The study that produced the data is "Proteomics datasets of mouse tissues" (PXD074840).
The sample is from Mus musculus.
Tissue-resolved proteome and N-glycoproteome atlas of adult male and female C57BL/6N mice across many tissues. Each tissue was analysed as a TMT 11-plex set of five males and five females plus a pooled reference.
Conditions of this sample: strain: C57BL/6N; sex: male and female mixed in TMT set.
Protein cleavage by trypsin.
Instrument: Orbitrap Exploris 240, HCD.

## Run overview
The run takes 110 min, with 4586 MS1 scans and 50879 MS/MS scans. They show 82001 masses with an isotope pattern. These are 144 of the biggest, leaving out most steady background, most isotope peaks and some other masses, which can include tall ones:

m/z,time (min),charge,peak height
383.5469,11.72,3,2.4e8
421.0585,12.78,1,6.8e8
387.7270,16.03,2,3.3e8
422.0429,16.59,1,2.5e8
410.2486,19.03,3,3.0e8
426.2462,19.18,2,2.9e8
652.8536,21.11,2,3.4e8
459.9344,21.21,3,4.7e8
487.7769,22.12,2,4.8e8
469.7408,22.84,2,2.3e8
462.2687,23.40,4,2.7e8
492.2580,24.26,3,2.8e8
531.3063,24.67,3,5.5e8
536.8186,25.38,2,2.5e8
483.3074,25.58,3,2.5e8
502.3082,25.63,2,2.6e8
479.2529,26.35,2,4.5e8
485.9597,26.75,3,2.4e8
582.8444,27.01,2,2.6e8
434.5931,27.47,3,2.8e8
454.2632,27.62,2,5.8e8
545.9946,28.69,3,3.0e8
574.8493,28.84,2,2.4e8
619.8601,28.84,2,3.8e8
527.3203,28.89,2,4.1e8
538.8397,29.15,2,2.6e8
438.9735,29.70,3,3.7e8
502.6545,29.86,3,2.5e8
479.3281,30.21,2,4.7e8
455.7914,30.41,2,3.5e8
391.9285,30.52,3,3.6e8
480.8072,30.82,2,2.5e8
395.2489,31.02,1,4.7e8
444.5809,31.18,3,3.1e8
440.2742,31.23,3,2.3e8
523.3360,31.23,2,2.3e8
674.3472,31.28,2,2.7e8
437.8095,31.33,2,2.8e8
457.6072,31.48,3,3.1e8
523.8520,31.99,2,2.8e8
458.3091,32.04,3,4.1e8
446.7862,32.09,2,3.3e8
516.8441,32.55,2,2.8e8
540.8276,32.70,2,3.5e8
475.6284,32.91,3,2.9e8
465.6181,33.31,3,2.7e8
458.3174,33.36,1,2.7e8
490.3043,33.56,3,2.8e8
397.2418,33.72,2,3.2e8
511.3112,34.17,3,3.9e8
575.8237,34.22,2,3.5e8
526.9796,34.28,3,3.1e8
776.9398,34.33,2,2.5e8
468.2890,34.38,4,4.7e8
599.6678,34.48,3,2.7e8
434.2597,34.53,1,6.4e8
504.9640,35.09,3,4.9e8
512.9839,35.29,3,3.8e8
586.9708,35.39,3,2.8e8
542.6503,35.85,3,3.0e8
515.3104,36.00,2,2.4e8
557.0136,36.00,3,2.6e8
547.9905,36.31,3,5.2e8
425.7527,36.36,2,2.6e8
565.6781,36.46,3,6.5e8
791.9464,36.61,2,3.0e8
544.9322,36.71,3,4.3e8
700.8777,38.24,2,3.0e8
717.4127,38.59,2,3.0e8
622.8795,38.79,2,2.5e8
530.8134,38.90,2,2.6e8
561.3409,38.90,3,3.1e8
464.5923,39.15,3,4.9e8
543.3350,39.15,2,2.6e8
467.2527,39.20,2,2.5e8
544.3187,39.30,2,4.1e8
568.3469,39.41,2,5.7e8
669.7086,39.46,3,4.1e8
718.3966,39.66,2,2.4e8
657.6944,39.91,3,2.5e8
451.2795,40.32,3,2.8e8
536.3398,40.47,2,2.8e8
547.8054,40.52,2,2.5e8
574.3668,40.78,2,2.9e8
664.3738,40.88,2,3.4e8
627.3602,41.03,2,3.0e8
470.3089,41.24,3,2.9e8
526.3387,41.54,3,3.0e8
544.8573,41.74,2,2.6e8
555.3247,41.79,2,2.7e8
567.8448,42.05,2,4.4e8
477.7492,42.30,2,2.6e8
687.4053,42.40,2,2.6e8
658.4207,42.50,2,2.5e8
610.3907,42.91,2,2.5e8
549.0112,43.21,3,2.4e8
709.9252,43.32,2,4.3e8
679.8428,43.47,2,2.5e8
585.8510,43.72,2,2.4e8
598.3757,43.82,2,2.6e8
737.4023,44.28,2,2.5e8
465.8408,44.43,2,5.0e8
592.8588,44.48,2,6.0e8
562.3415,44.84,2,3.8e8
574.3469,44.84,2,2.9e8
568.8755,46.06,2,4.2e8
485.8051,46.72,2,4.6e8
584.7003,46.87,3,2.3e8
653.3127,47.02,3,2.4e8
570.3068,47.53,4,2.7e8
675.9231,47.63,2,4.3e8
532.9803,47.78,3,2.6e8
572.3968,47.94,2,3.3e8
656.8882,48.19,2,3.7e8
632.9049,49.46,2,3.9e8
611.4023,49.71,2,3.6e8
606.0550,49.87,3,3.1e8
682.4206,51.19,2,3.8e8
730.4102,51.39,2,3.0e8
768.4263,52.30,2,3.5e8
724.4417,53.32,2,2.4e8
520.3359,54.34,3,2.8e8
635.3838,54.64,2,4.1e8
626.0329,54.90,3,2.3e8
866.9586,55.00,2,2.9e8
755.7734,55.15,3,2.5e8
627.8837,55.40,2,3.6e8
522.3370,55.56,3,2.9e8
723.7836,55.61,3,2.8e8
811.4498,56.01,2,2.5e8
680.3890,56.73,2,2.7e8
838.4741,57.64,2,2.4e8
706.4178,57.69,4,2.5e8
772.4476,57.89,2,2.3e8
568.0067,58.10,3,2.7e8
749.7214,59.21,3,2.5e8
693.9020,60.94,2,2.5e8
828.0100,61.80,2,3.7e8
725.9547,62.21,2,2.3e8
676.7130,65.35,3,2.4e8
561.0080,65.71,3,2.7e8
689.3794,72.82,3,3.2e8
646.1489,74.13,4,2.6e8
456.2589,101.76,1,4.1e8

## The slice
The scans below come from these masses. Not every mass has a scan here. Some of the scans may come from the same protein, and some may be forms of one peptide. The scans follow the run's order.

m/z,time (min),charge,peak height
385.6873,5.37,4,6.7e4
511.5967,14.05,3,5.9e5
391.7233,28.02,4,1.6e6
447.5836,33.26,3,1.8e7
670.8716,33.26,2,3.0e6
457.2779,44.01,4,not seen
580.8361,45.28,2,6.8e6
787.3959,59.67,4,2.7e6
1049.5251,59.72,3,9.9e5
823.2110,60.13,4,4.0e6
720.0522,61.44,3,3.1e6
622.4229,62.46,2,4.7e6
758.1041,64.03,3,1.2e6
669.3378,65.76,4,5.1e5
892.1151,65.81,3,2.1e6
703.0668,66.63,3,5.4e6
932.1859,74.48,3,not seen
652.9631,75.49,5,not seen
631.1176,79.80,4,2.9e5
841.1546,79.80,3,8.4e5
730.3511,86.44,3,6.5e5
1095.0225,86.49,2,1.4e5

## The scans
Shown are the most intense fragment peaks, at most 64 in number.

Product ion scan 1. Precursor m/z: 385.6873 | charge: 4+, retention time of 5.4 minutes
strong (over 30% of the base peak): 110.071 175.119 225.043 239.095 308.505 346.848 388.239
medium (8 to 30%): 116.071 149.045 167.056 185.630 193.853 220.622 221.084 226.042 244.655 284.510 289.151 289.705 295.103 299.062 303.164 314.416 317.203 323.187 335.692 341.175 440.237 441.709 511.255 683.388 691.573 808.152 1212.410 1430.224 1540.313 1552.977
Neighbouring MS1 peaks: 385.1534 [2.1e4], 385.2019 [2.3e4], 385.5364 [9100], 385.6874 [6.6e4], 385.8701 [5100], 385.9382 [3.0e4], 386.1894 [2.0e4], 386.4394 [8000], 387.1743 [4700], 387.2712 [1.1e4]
Rank 1: (tmt)-SAM(ox)QANDHHQR (very strong, 98%)
Assignments: imm(H) = 110.071, b2 = 388.239, y1 = 175.119, y3 = 440.237, y4^2 = 289.151, b1 = 317.203, y3^2 = 220.622

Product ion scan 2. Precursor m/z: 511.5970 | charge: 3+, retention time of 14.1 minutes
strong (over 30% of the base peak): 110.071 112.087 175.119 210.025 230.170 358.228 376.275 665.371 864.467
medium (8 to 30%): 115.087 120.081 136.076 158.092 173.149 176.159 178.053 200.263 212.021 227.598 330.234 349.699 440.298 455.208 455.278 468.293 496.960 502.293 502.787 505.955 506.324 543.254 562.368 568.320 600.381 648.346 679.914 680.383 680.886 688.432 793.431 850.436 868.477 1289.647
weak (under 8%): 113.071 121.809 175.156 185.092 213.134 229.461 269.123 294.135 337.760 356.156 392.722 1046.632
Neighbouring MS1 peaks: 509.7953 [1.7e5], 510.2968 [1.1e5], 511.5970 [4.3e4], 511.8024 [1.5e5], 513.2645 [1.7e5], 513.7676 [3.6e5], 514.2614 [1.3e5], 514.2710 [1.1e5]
Rank 1: unassigned

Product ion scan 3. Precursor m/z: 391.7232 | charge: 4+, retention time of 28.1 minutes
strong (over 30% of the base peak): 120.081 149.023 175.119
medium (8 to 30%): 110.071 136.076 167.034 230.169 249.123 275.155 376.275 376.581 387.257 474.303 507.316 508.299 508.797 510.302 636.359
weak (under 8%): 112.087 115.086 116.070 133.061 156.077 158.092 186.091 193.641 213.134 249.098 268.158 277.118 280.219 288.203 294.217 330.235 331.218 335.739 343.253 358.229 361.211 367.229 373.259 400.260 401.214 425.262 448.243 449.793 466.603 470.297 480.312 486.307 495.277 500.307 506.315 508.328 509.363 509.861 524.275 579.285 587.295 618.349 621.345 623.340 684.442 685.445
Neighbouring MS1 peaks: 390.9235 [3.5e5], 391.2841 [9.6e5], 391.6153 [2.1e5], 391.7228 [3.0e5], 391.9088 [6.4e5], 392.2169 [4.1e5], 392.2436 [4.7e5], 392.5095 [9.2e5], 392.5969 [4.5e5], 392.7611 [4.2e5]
Rank 1: none found

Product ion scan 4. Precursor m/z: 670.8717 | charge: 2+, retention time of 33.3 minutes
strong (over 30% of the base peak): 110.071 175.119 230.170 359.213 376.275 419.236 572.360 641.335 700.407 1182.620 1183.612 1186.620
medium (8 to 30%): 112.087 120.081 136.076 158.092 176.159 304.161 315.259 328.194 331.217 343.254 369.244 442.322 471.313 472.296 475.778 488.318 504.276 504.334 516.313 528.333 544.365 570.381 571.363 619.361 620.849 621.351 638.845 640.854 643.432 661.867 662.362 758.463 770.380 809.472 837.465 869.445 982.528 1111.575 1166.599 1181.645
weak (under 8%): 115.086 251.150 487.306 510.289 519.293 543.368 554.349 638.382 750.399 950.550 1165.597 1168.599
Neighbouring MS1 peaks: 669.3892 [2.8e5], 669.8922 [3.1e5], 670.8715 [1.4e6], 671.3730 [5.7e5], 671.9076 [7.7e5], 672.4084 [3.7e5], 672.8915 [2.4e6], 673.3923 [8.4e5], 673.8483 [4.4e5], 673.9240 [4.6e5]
Rank 1: (tmt)-EIVEHLSER (very strong, 99%)
Assignments: tag ion = 230.170, b4 = 700.407, y1 = 175.119, imm(H) = 110.071, y5 = 641.335, b5^2 = 419.236, b1 = 359.213, y8 = 982.528, b3 = 571.363, b2 = 472.296, b5 = 837.465, a1 = 331.217, imm(R-NH3) = 112.087, precursor-NH3^2 = 662.362, y7 = 869.445, precursor-H2O^2 = 661.867, y1-NH3 = 158.092, y6 = 770.380, b6^2 = 475.778, a5 = 809.472, y2 = 304.161, y4 = 504.276, int. HL = 251.150, b6 = 950.550, b7^2 = 519.293, a3 = 543.368, b7-H2O^2 = 510.289

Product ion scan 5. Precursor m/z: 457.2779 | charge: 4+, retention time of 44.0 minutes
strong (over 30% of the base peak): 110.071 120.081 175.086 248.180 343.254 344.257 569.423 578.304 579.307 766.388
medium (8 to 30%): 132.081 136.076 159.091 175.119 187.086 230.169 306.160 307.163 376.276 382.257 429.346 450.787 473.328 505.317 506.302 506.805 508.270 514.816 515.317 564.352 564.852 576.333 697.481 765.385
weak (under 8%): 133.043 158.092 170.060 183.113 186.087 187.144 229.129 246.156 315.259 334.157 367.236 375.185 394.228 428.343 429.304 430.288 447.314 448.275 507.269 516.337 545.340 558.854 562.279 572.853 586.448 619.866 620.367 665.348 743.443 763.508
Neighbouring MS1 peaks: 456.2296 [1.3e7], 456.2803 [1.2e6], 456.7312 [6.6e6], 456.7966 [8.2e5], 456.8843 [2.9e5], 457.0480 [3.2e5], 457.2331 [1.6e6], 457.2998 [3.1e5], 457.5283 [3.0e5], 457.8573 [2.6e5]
Rank 1: no reliable match

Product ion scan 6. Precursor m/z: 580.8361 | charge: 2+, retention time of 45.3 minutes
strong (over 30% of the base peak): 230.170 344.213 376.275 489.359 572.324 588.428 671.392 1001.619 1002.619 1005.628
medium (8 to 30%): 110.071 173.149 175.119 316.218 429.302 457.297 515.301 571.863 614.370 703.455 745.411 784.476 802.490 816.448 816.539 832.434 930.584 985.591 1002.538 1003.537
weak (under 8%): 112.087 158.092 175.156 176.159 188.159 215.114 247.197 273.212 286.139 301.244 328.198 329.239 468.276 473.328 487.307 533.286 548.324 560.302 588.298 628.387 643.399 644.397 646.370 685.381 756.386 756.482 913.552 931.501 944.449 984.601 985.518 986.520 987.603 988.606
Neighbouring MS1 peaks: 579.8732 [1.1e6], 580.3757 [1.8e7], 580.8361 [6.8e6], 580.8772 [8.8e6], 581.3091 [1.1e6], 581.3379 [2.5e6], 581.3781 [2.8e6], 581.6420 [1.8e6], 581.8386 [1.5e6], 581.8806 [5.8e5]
Rank 1: no reliable match

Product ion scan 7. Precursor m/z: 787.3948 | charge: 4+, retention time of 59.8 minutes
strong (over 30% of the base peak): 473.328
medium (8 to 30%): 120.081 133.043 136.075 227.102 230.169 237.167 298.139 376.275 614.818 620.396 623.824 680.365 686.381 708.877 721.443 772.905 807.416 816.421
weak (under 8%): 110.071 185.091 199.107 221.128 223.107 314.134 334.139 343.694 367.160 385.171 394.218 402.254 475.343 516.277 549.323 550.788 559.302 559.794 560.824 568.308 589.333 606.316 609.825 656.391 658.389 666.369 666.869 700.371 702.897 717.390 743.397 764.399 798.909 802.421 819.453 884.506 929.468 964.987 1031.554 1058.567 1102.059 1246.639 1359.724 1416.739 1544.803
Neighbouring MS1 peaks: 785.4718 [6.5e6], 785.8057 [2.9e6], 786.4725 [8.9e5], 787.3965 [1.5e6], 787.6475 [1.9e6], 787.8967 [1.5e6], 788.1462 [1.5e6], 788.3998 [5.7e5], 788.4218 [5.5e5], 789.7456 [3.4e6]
Rank 1: (tmt)-ATFHTPFSQLGQSPEAC(cam)SSYTFPK(tmt) (very strong, 99%)
Assignments: y2 = 473.328, imm(Y) = 136.075, y1 = 376.275, imm(F) = 120.081, y3 = 620.396, y4 = 721.443, tag ion = 230.169, b12^2 = 772.905, b9-H2O^2 = 614.818, b13^2 = 816.421, b4 = 686.381, b10^2 = 680.365, b13-H2O^2 = 807.416, b9^2 = 623.824, int. PE = 227.102, b11^2 = 708.877, y2^2 = 237.167, imm(C(cam)) = 133.043, int. PEA = 298.139, imm(H) = 110.071, b3 = 549.323, y5 = 884.506, b15^2 = 929.468, b5^2 = 394.218, b7^2 = 516.277, int. TP = 199.107, b8-H2O^2 = 550.788, int. SP = 185.091, b10 = 1359.724, int. SPE = 314.134, b12-NH3^2 = 764.399, b9 = 1246.639, b11 = 1416.739, int. SPEA = 385.171, b12 = 1544.803, b8^2 = 559.794, a4 = 658.389, b7 = 1031.554, b16^2 = 964.987, b2 = 402.254, y7 = 1058.567, b4^2 = 343.694

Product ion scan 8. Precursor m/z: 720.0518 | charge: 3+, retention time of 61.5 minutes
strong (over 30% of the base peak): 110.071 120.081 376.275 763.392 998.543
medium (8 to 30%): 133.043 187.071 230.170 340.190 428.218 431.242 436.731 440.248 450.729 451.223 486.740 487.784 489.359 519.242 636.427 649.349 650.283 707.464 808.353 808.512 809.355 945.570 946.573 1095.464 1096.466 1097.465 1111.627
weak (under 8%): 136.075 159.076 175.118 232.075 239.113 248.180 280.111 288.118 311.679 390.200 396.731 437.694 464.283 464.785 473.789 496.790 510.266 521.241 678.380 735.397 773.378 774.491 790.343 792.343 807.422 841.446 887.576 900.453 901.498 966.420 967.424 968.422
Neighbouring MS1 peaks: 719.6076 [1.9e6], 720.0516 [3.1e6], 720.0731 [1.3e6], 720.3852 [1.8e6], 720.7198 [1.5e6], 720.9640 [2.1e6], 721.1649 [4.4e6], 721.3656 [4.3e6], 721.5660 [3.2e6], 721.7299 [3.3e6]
Rank 1: (tmt)-TFGNNHFLPGASLMGPLR (strong, 90%)
Assignments: imm(H) = 110.071, b5 = 763.392, y10 = 998.543, imm(F) = 120.081, tag ion = 230.170, b6^2 = 450.729, y11 = 1111.627, b4 = 649.349, a5 = 735.397, y1 = 175.118, y9 = 901.498, b6 = 900.453
Probable co-eluting peptide: (tmt)-C(cam)EMASTGEVAC(cam)FGEGIHTAFLK(tmt) (4+, m/z 719.11): y1 = 376.275, y2 = 489.359, b2 = 519.242, y3 = 636.427, b3 = 650.283, y4 = 707.464, b5 = 808.353, y5 = 808.512, y6 = 945.570, b7 = 966.420, b8 = 1095.464

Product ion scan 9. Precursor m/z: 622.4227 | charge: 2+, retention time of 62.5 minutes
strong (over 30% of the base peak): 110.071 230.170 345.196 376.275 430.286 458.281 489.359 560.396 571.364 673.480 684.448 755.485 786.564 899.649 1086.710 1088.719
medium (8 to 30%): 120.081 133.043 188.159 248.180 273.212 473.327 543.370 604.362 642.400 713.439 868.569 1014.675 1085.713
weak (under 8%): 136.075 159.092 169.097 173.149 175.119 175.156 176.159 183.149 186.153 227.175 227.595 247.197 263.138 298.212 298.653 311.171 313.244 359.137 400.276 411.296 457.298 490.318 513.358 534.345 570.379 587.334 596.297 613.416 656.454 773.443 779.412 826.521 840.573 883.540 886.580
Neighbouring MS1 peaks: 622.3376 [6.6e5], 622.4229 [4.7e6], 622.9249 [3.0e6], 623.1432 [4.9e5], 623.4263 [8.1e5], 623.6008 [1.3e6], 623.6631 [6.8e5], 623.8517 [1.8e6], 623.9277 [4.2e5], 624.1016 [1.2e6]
Rank 1: (tmt)-DIILALK(tmt) (very strong, 99%)
Assignments: tag ion = 230.170, b1 = 345.196, b3 = 571.364, y1 = 376.275, b2 = 458.281, b4 = 684.448, y4 = 673.480, y3 = 560.396, b5 = 755.485, y2 = 489.359, y5 = 786.564, a2 = 430.286, y6 = 899.649, b6 = 868.569, a3 = 543.370, y4-NH3 = 656.454, int. II = 227.175, a6 = 840.573, precursor-H2O^2 = 613.416, int. IILA = 411.296, int. ILA = 298.212

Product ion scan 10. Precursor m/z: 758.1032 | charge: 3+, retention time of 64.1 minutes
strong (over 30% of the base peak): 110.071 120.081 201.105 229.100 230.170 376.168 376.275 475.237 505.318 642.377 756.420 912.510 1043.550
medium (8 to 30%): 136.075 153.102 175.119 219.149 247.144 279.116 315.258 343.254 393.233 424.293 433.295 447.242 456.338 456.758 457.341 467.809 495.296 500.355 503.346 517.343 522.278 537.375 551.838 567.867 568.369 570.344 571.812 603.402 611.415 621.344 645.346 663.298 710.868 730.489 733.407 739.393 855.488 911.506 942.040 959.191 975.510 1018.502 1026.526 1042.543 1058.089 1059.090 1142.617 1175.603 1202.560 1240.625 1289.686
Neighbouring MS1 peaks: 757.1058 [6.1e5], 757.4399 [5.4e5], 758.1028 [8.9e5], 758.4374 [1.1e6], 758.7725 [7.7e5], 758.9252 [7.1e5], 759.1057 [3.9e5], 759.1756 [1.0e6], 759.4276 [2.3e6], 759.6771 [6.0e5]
Rank 1: (tmt)-K(tmt)IFSVTYSLEELQTR (strong, 90%)
Assignments: tag ion = 230.170, imm(F) = 120.081, y1 = 175.119, imm(Y) = 136.075, b4^2 = 467.809, y8 = 975.510, b6^2+i = 568.369, b3^2 = 424.293, b5^2 = 517.343, b6^2 = 567.867

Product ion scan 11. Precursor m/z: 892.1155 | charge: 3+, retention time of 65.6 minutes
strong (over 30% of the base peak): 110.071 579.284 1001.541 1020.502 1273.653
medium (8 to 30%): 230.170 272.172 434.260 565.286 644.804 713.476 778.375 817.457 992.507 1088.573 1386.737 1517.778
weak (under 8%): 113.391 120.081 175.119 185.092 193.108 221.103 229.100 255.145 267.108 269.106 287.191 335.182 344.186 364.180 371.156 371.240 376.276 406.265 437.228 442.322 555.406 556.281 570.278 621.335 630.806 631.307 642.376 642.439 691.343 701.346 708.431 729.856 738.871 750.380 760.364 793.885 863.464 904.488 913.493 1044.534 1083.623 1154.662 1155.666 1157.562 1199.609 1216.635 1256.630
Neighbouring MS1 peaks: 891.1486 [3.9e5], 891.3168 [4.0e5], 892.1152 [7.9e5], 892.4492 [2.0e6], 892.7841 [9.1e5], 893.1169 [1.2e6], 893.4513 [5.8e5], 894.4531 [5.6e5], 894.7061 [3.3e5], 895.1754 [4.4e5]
Rank 1: (tmt)-GFPC(cam)SLEHMLGQSPSPVSYVPR (very strong, 99%)
Assignments: imm(H) = 110.071, b7 = 1020.502, b8^2 = 579.284, y9 = 1001.541, y12 = 1273.653, y13 = 1386.737, b5 = 778.375, y10 = 1088.573, b2 = 434.260, b9^2 = 644.804, y7 = 817.457, tag ion = 230.170, y14 = 1517.778, y18^2 = 992.507, y2 = 272.172, b5-H2O = 760.364, b4 = 691.343, y5 = 621.335, int. EH = 267.108, y11 = 1216.635, b8 = 1157.562, b10^2 = 701.346, int. HM = 269.106, b11^2 = 729.856, y2-NH3 = 255.145, int. PSPVSY = 631.307, a2 = 406.265, y11-NH3 = 1199.609, y8 = 904.488, b8-H2O^2 = 570.278, imm(F) = 120.081, y14-H2O^2 = 750.380, y1 = 175.119, b1 = 287.191, y12-NH3 = 1256.630, y3 = 371.240, b12^2 = 793.885, int. SP = 185.092

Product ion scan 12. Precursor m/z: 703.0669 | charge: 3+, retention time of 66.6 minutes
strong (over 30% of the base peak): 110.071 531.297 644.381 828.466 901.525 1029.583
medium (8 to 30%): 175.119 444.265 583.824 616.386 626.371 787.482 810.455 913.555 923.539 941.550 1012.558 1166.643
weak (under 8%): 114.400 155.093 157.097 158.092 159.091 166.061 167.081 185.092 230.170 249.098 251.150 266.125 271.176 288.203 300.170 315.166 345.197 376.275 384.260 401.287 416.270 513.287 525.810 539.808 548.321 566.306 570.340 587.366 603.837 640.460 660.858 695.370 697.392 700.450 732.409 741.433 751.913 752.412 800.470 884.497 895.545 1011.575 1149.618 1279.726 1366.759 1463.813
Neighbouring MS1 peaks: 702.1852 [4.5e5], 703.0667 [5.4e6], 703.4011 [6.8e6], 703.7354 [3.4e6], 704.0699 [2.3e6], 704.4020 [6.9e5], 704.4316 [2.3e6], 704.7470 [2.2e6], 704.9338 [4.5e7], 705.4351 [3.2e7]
Rank 1: (tmt)-DVSLPSLHQNSLWLLR (very strong, 99%)
Assignments: imm(H) = 110.071, b4 = 644.381, y8 = 1029.583, b6 = 828.466, b3 = 531.297, y7 = 901.525, b7 = 941.550, y1 = 175.119, b6-H2O = 810.455, y9 = 1166.643, a4 = 616.386, y6 = 787.482, a7 = 913.555, y8-NH3 = 1012.558, b7-H2O = 923.539, b4-H2O = 626.371, b2 = 444.265, y9^2 = 583.824, b1 = 345.197, y4 = 587.366, a6 = 800.470, b3-H2O = 513.287, int. HQ = 266.125, imm(W) = 159.091, y12 = 1463.813, b9^2 = 603.837, y5 = 700.450, b5 = 741.433, b8^2 = 539.808, int. PS-H2O = 167.081, y3 = 401.287, tag ion = 230.170, y7-NH3 = 884.497, b11-H2O^2 = 695.370, int. PS = 185.092, y8-H2O = 1011.575, y2 = 288.203, y11 = 1366.759, b10^2 = 660.858, y2-NH3 = 271.176, b12-H2O^2+i = 752.412, a2 = 416.270, precursor-NH3^3 = 697.392, int. LW = 300.170, int. LH = 251.150, y12^2 = 732.409, y1-NH3 = 158.092, y3-NH3 = 384.260, int. PS-CO = 157.097, y9-NH3 = 1149.618, b12-H2O^2 = 751.913, int. NSL = 315.166, y10 = 1279.726, y4-NH3 = 570.340

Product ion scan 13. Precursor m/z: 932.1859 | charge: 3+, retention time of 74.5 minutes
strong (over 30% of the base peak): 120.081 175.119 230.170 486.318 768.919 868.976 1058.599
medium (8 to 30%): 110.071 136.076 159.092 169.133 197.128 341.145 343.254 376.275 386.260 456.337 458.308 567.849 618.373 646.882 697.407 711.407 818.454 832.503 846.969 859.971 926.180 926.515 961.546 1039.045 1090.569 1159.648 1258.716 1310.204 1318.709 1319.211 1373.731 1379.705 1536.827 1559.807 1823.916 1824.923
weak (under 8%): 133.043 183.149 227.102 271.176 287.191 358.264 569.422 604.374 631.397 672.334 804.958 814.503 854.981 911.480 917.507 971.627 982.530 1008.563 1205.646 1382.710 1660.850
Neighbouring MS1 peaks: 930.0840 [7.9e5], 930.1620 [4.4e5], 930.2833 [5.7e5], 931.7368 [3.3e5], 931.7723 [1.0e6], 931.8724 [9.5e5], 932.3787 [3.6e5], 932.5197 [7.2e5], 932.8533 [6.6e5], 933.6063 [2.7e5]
Rank 1: (tmt)-GVLK(tmt)DYTGEDVTPENFLAVLR (very strong, 99%)
Assignments: b10^2 = 768.919, b5^2 = 486.318, y9 = 1058.599, tag ion = 230.170, y1 = 175.119, b12^2 = 868.976, imm(F) = 120.081, y10 = 1159.648, y11 = 1258.716, b11^2 = 818.454, imm(Y) = 136.076, y7 = 832.503, precursor-NH3^3 = 926.515, b6^2 = 567.849, b12-H2O^2 = 859.971, y16+i = 1824.923, b2 = 386.260, y14 = 1559.807, b9^2 = 711.407, y12 = 1373.731, y16 = 1823.916, int. PEN = 341.145, y4 = 458.308, b7^2 = 618.373, b8^2 = 646.882, b15^2 = 1039.045, precursor-H2O^3 = 926.180, y8 = 961.546, b10 = 1536.827, y15 = 1660.850, b1 = 287.191, a2 = 358.264, int. PE = 227.102, b5 = 971.627, int. PENFLA = 672.334, y2-NH3 = 271.176, b13^2 = 917.507

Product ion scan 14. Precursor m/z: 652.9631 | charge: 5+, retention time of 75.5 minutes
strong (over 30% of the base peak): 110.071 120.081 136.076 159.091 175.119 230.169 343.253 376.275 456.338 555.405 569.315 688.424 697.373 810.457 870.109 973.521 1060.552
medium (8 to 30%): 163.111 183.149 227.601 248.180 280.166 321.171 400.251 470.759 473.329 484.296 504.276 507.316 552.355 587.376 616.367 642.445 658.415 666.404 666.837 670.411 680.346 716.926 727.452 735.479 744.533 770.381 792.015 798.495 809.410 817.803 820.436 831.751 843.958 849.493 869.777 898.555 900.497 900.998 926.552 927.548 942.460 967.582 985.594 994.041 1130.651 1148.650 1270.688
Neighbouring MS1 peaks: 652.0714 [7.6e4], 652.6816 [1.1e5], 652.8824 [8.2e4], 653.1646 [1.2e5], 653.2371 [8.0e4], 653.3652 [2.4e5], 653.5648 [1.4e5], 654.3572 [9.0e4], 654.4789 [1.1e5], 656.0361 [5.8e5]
Against scan 4, the neutral mass is about 1920.05 Da heavier. Shared peaks include that scan's y1, y4 and y6.
Rank 1: (tmt)-LLVVPQDGSHWLSMK(tmt)EIVEHLSER (strong, 90%)
Assignments: imm(H) = 110.071, b3 = 555.405, b2 = 456.338, b1 = 343.253, y20^3+i = 870.109, tag ion = 230.169, y1 = 175.119, y23^3 = 973.521, imm(W) = 159.091, y13^2+i = 900.998, y20^3 = 869.777, y12^2 = 843.958, y13^2 = 900.497, y4 = 504.276, y6 = 770.381, y5^2 = 321.171

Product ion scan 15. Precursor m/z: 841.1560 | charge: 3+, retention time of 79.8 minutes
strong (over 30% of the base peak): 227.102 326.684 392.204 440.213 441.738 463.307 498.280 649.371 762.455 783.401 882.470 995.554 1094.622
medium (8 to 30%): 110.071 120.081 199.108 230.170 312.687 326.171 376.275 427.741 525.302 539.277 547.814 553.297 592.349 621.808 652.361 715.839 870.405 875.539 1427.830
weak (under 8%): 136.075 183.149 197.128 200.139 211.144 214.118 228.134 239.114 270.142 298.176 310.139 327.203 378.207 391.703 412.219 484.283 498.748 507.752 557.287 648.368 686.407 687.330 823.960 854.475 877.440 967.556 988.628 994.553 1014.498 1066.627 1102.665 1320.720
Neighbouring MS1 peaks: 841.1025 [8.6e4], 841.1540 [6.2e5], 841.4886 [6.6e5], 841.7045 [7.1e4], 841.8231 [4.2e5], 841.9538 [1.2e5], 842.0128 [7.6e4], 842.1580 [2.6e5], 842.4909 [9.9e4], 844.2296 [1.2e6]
Rank 1: (tmt)-GHDIMVLVPEVNLLLGESK(tmt) (very strong, 99%)
Assignments: y4 = 649.371, b8 = 1094.622, b7 = 995.554, b5^2 = 392.204, b6^2 = 441.738, y5 = 762.455, b4^2 = 326.684, b6 = 882.470, b5 = 783.401, int. PEVN = 440.213, b7^2 = 498.280, y2 = 463.307, int. PE = 227.102, y6 = 875.539, b4 = 652.361, b3 = 539.277, y1 = 376.275, int. VPE = 326.171, int. PEVNL = 553.297, y11 = 1427.830, tag ion = 230.170, y3 = 592.349, imm(H) = 110.071, b8^2 = 547.814, int. PE-CO = 199.108, b3^2 = 270.142, y8 = 1102.665, a6 = 854.475, y7 = 988.628, a8 = 1066.627, a7 = 967.556, b13^2 = 823.960, int. VNL = 327.203, int. VP = 197.128, int. VN = 214.118, b10 = 1320.720, int. NL = 228.134, int. NL-CO = 200.139

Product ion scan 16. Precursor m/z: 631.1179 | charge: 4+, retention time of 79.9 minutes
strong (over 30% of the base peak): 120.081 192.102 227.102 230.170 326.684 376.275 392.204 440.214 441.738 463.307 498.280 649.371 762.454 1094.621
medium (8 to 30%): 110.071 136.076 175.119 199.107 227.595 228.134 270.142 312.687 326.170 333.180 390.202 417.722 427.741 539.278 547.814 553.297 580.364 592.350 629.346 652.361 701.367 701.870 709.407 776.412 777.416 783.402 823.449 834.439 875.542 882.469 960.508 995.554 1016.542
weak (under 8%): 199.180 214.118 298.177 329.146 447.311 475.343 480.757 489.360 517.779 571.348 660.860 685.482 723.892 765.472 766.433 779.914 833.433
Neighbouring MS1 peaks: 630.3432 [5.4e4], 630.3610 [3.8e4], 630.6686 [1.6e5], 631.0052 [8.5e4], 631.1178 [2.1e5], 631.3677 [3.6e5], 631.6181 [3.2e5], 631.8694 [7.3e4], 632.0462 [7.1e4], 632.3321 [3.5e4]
The same neutral mass as scan 15, at another charge and at about the same time. Shared peaks include scan 15's b8, b8^2, y1, y2, y3, y4, y5 and y6.
Rank 1: (tmt)-GHDIMVLVPEVNLLLGESK(tmt) (very strong, 99%)
Assignments: y4 = 649.371, b6^2 = 441.738, b7^2 = 498.280, b8 = 1094.621, b5^2 = 392.204, y1 = 376.275, y5 = 762.454, y2 = 463.307, tag ion = 230.170, int. PEVN = 440.214, int. PE = 227.102, b4^2 = 326.684, int. VPE = 326.170, b8^2 = 547.814, b6 = 882.469, b7 = 995.554, imm(H) = 110.071, b5 = 783.402, b3 = 539.278, b4 = 652.361, y3 = 592.350, int. PEVNL = 553.297, y6 = 875.542, b3^2 = 270.142, int. NL = 228.134, int. PE-CO = 199.107, int. VN = 214.118, b10^2 = 660.860

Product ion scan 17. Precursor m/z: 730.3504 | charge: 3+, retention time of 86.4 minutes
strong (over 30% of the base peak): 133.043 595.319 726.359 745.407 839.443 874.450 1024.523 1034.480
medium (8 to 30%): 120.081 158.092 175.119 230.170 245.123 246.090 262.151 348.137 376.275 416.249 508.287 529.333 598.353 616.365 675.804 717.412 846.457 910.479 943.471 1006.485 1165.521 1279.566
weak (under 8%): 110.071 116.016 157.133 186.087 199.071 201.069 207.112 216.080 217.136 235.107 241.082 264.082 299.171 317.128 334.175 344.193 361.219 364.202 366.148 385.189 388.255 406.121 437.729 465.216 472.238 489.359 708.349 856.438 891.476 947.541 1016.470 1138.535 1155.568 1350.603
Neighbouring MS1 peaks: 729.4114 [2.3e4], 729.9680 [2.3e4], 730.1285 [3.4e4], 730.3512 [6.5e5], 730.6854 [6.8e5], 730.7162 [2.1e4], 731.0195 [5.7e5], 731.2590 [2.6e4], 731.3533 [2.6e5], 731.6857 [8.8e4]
Rank 1: (tmt)-WLSEEC(cam)MNAIMSFVSR (very strong, 99%)
Assignments: y6 = 726.359, b5 = 874.450, y7 = 839.443, b4 = 745.407, b6 = 1034.480, y5 = 595.319, imm(C(cam)) = 133.043, y9 = 1024.523, y8 = 910.479, b2 = 529.333, b3 = 616.365, b1 = 416.249, y1 = 175.119, a6 = 1006.485, imm(F) = 120.081, tag ion = 230.170, y4 = 508.287, a5 = 846.457, y1-NH3 = 158.092, b3-H2O = 598.353, int. MSF-H2O = 348.137, y2 = 262.151, b7 = 1165.521, int. MN = 246.090, b8 = 1279.566, a4 = 717.412, y2-NH3 = 245.123, y10 = 1155.568, y3 = 361.219, int. NA = 186.087, int. MSF = 366.148, int. C(cam)MN = 406.121, b5-H2O = 856.438, b9 = 1350.603, int. MNA = 317.128, int. SF = 235.107, y3-NH3 = 344.193, y6-H2O = 708.349, y10-NH3 = 1138.535, int. NAI = 299.171, b6-H2O = 1016.470, int. SFV = 334.175, int. SF-CO = 207.112, a1 = 388.255, int. MSFV = 465.216

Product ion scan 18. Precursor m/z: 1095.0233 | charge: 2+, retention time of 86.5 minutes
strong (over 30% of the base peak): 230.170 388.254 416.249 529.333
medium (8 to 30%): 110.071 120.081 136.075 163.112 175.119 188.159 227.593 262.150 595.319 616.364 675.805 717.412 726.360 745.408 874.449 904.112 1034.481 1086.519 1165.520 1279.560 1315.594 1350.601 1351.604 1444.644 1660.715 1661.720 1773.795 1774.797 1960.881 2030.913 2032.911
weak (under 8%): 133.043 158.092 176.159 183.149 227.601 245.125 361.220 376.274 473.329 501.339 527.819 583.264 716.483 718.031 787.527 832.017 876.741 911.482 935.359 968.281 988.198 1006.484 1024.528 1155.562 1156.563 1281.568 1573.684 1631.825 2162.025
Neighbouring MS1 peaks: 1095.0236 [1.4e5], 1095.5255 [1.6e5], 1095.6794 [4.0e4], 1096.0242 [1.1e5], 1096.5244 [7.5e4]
The same neutral mass as scan 17, in a different charge state and at about the same time. Recurring here: scan 17's b9, y1, y2, y3, y5, y6, y9 and y10.
Rank 1: (tmt)-WLSEEC(cam)MNAIMSFVSR (very strong, 99%)
Assignments: tag ion = 230.170, b1 = 416.249, a1 = 388.254, b2 = 529.333, y14+i = 1661.720, y15+i = 1774.797, b4 = 745.408, y14 = 1660.715, b5 = 874.449, b6 = 1034.481, y1 = 175.119, y11 = 1315.594, b9+i = 1351.604, imm(F) = 120.081, y15 = 1773.795, b3 = 616.364, b8 = 1279.560, b9 = 1350.601, y12 = 1444.644, b7 = 1165.520, a4 = 717.412, y5 = 595.319, y6 = 726.360, y2 = 262.150, y9 = 1024.528, y13 = 1573.684, a6 = 1006.484, y10+i = 1156.563, a2 = 501.339, imm(C(cam)) = 133.043, y3 = 361.220, y2-NH3 = 245.125, y10 = 1155.562, y1-NH3 = 158.092

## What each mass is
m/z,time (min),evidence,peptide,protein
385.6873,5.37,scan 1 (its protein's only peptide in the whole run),(tmt)-SAM(ox)QANDHHQR,Slc7a2 (rests on one peptide)
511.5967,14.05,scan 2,unassigned,-
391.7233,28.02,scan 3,unassigned,-
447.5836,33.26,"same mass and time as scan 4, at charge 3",(tmt)-EIVEHLSER,Ugt1a6
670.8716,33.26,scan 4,(tmt)-EIVEHLSER,Ugt1a6
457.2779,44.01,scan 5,unassigned,-
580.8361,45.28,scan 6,unassigned,-
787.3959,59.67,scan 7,(tmt)-ATFHTPFSQLGQSPEAC(cam)SSYTFPK(tmt),Eci2
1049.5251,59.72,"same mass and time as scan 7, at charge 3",(tmt)-ATFHTPFSQLGQSPEAC(cam)SSYTFPK(tmt),Eci2
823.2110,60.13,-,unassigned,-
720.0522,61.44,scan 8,(tmt)-TFGNNHFLPGASLMGPLR,Ugt1a6
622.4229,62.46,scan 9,(tmt)-DIILALK(tmt),Eci2
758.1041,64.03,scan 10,(tmt)-K(tmt)IFSVTYSLEELQTR,Ugt1a6
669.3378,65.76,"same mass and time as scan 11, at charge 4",(tmt)-GFPC(cam)SLEHMLGQSPSPVSYVPR,Ugt1a6
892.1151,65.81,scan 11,(tmt)-GFPC(cam)SLEHMLGQSPSPVSYVPR,Ugt1a6
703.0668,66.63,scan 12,(tmt)-DVSLPSLHQNSLWLLR,Ugt1a6
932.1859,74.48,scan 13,(tmt)-GVLK(tmt)DYTGEDVTPENFLAVLR,Lgmn
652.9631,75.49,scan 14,(tmt)-LLVVPQDGSHWLSMK(tmt)EIVEHLSER,Ugt1a6
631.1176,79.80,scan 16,(tmt)-GHDIMVLVPEVNLLLGESK(tmt),Ugt1a6
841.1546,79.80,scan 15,(tmt)-GHDIMVLVPEVNLLLGESK(tmt),Ugt1a6
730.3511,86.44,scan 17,(tmt)-WLSEEC(cam)MNAIMSFVSR,Eci2
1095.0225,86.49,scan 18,(tmt)-WLSEEC(cam)MNAIMSFVSR,Eci2

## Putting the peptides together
- Scans 4, 8, 10, 11, 12, 14, 15 and 16: 7 peptides of UDP-glucuronosyltransferase 1A6 (Ugt1a6, Q64435). These scans cover residues 29-71, 76-90, 93-110, 173-194 and 240-255 of its 531 residues.
- Scans 7, 9, 17 and 18: 3 peptides of Enoyl-CoA delta isomerase 2 (Eci2, Q9WUR2). These scans cover residues 169-175, 263-286 and 372-387 of its 391 residues.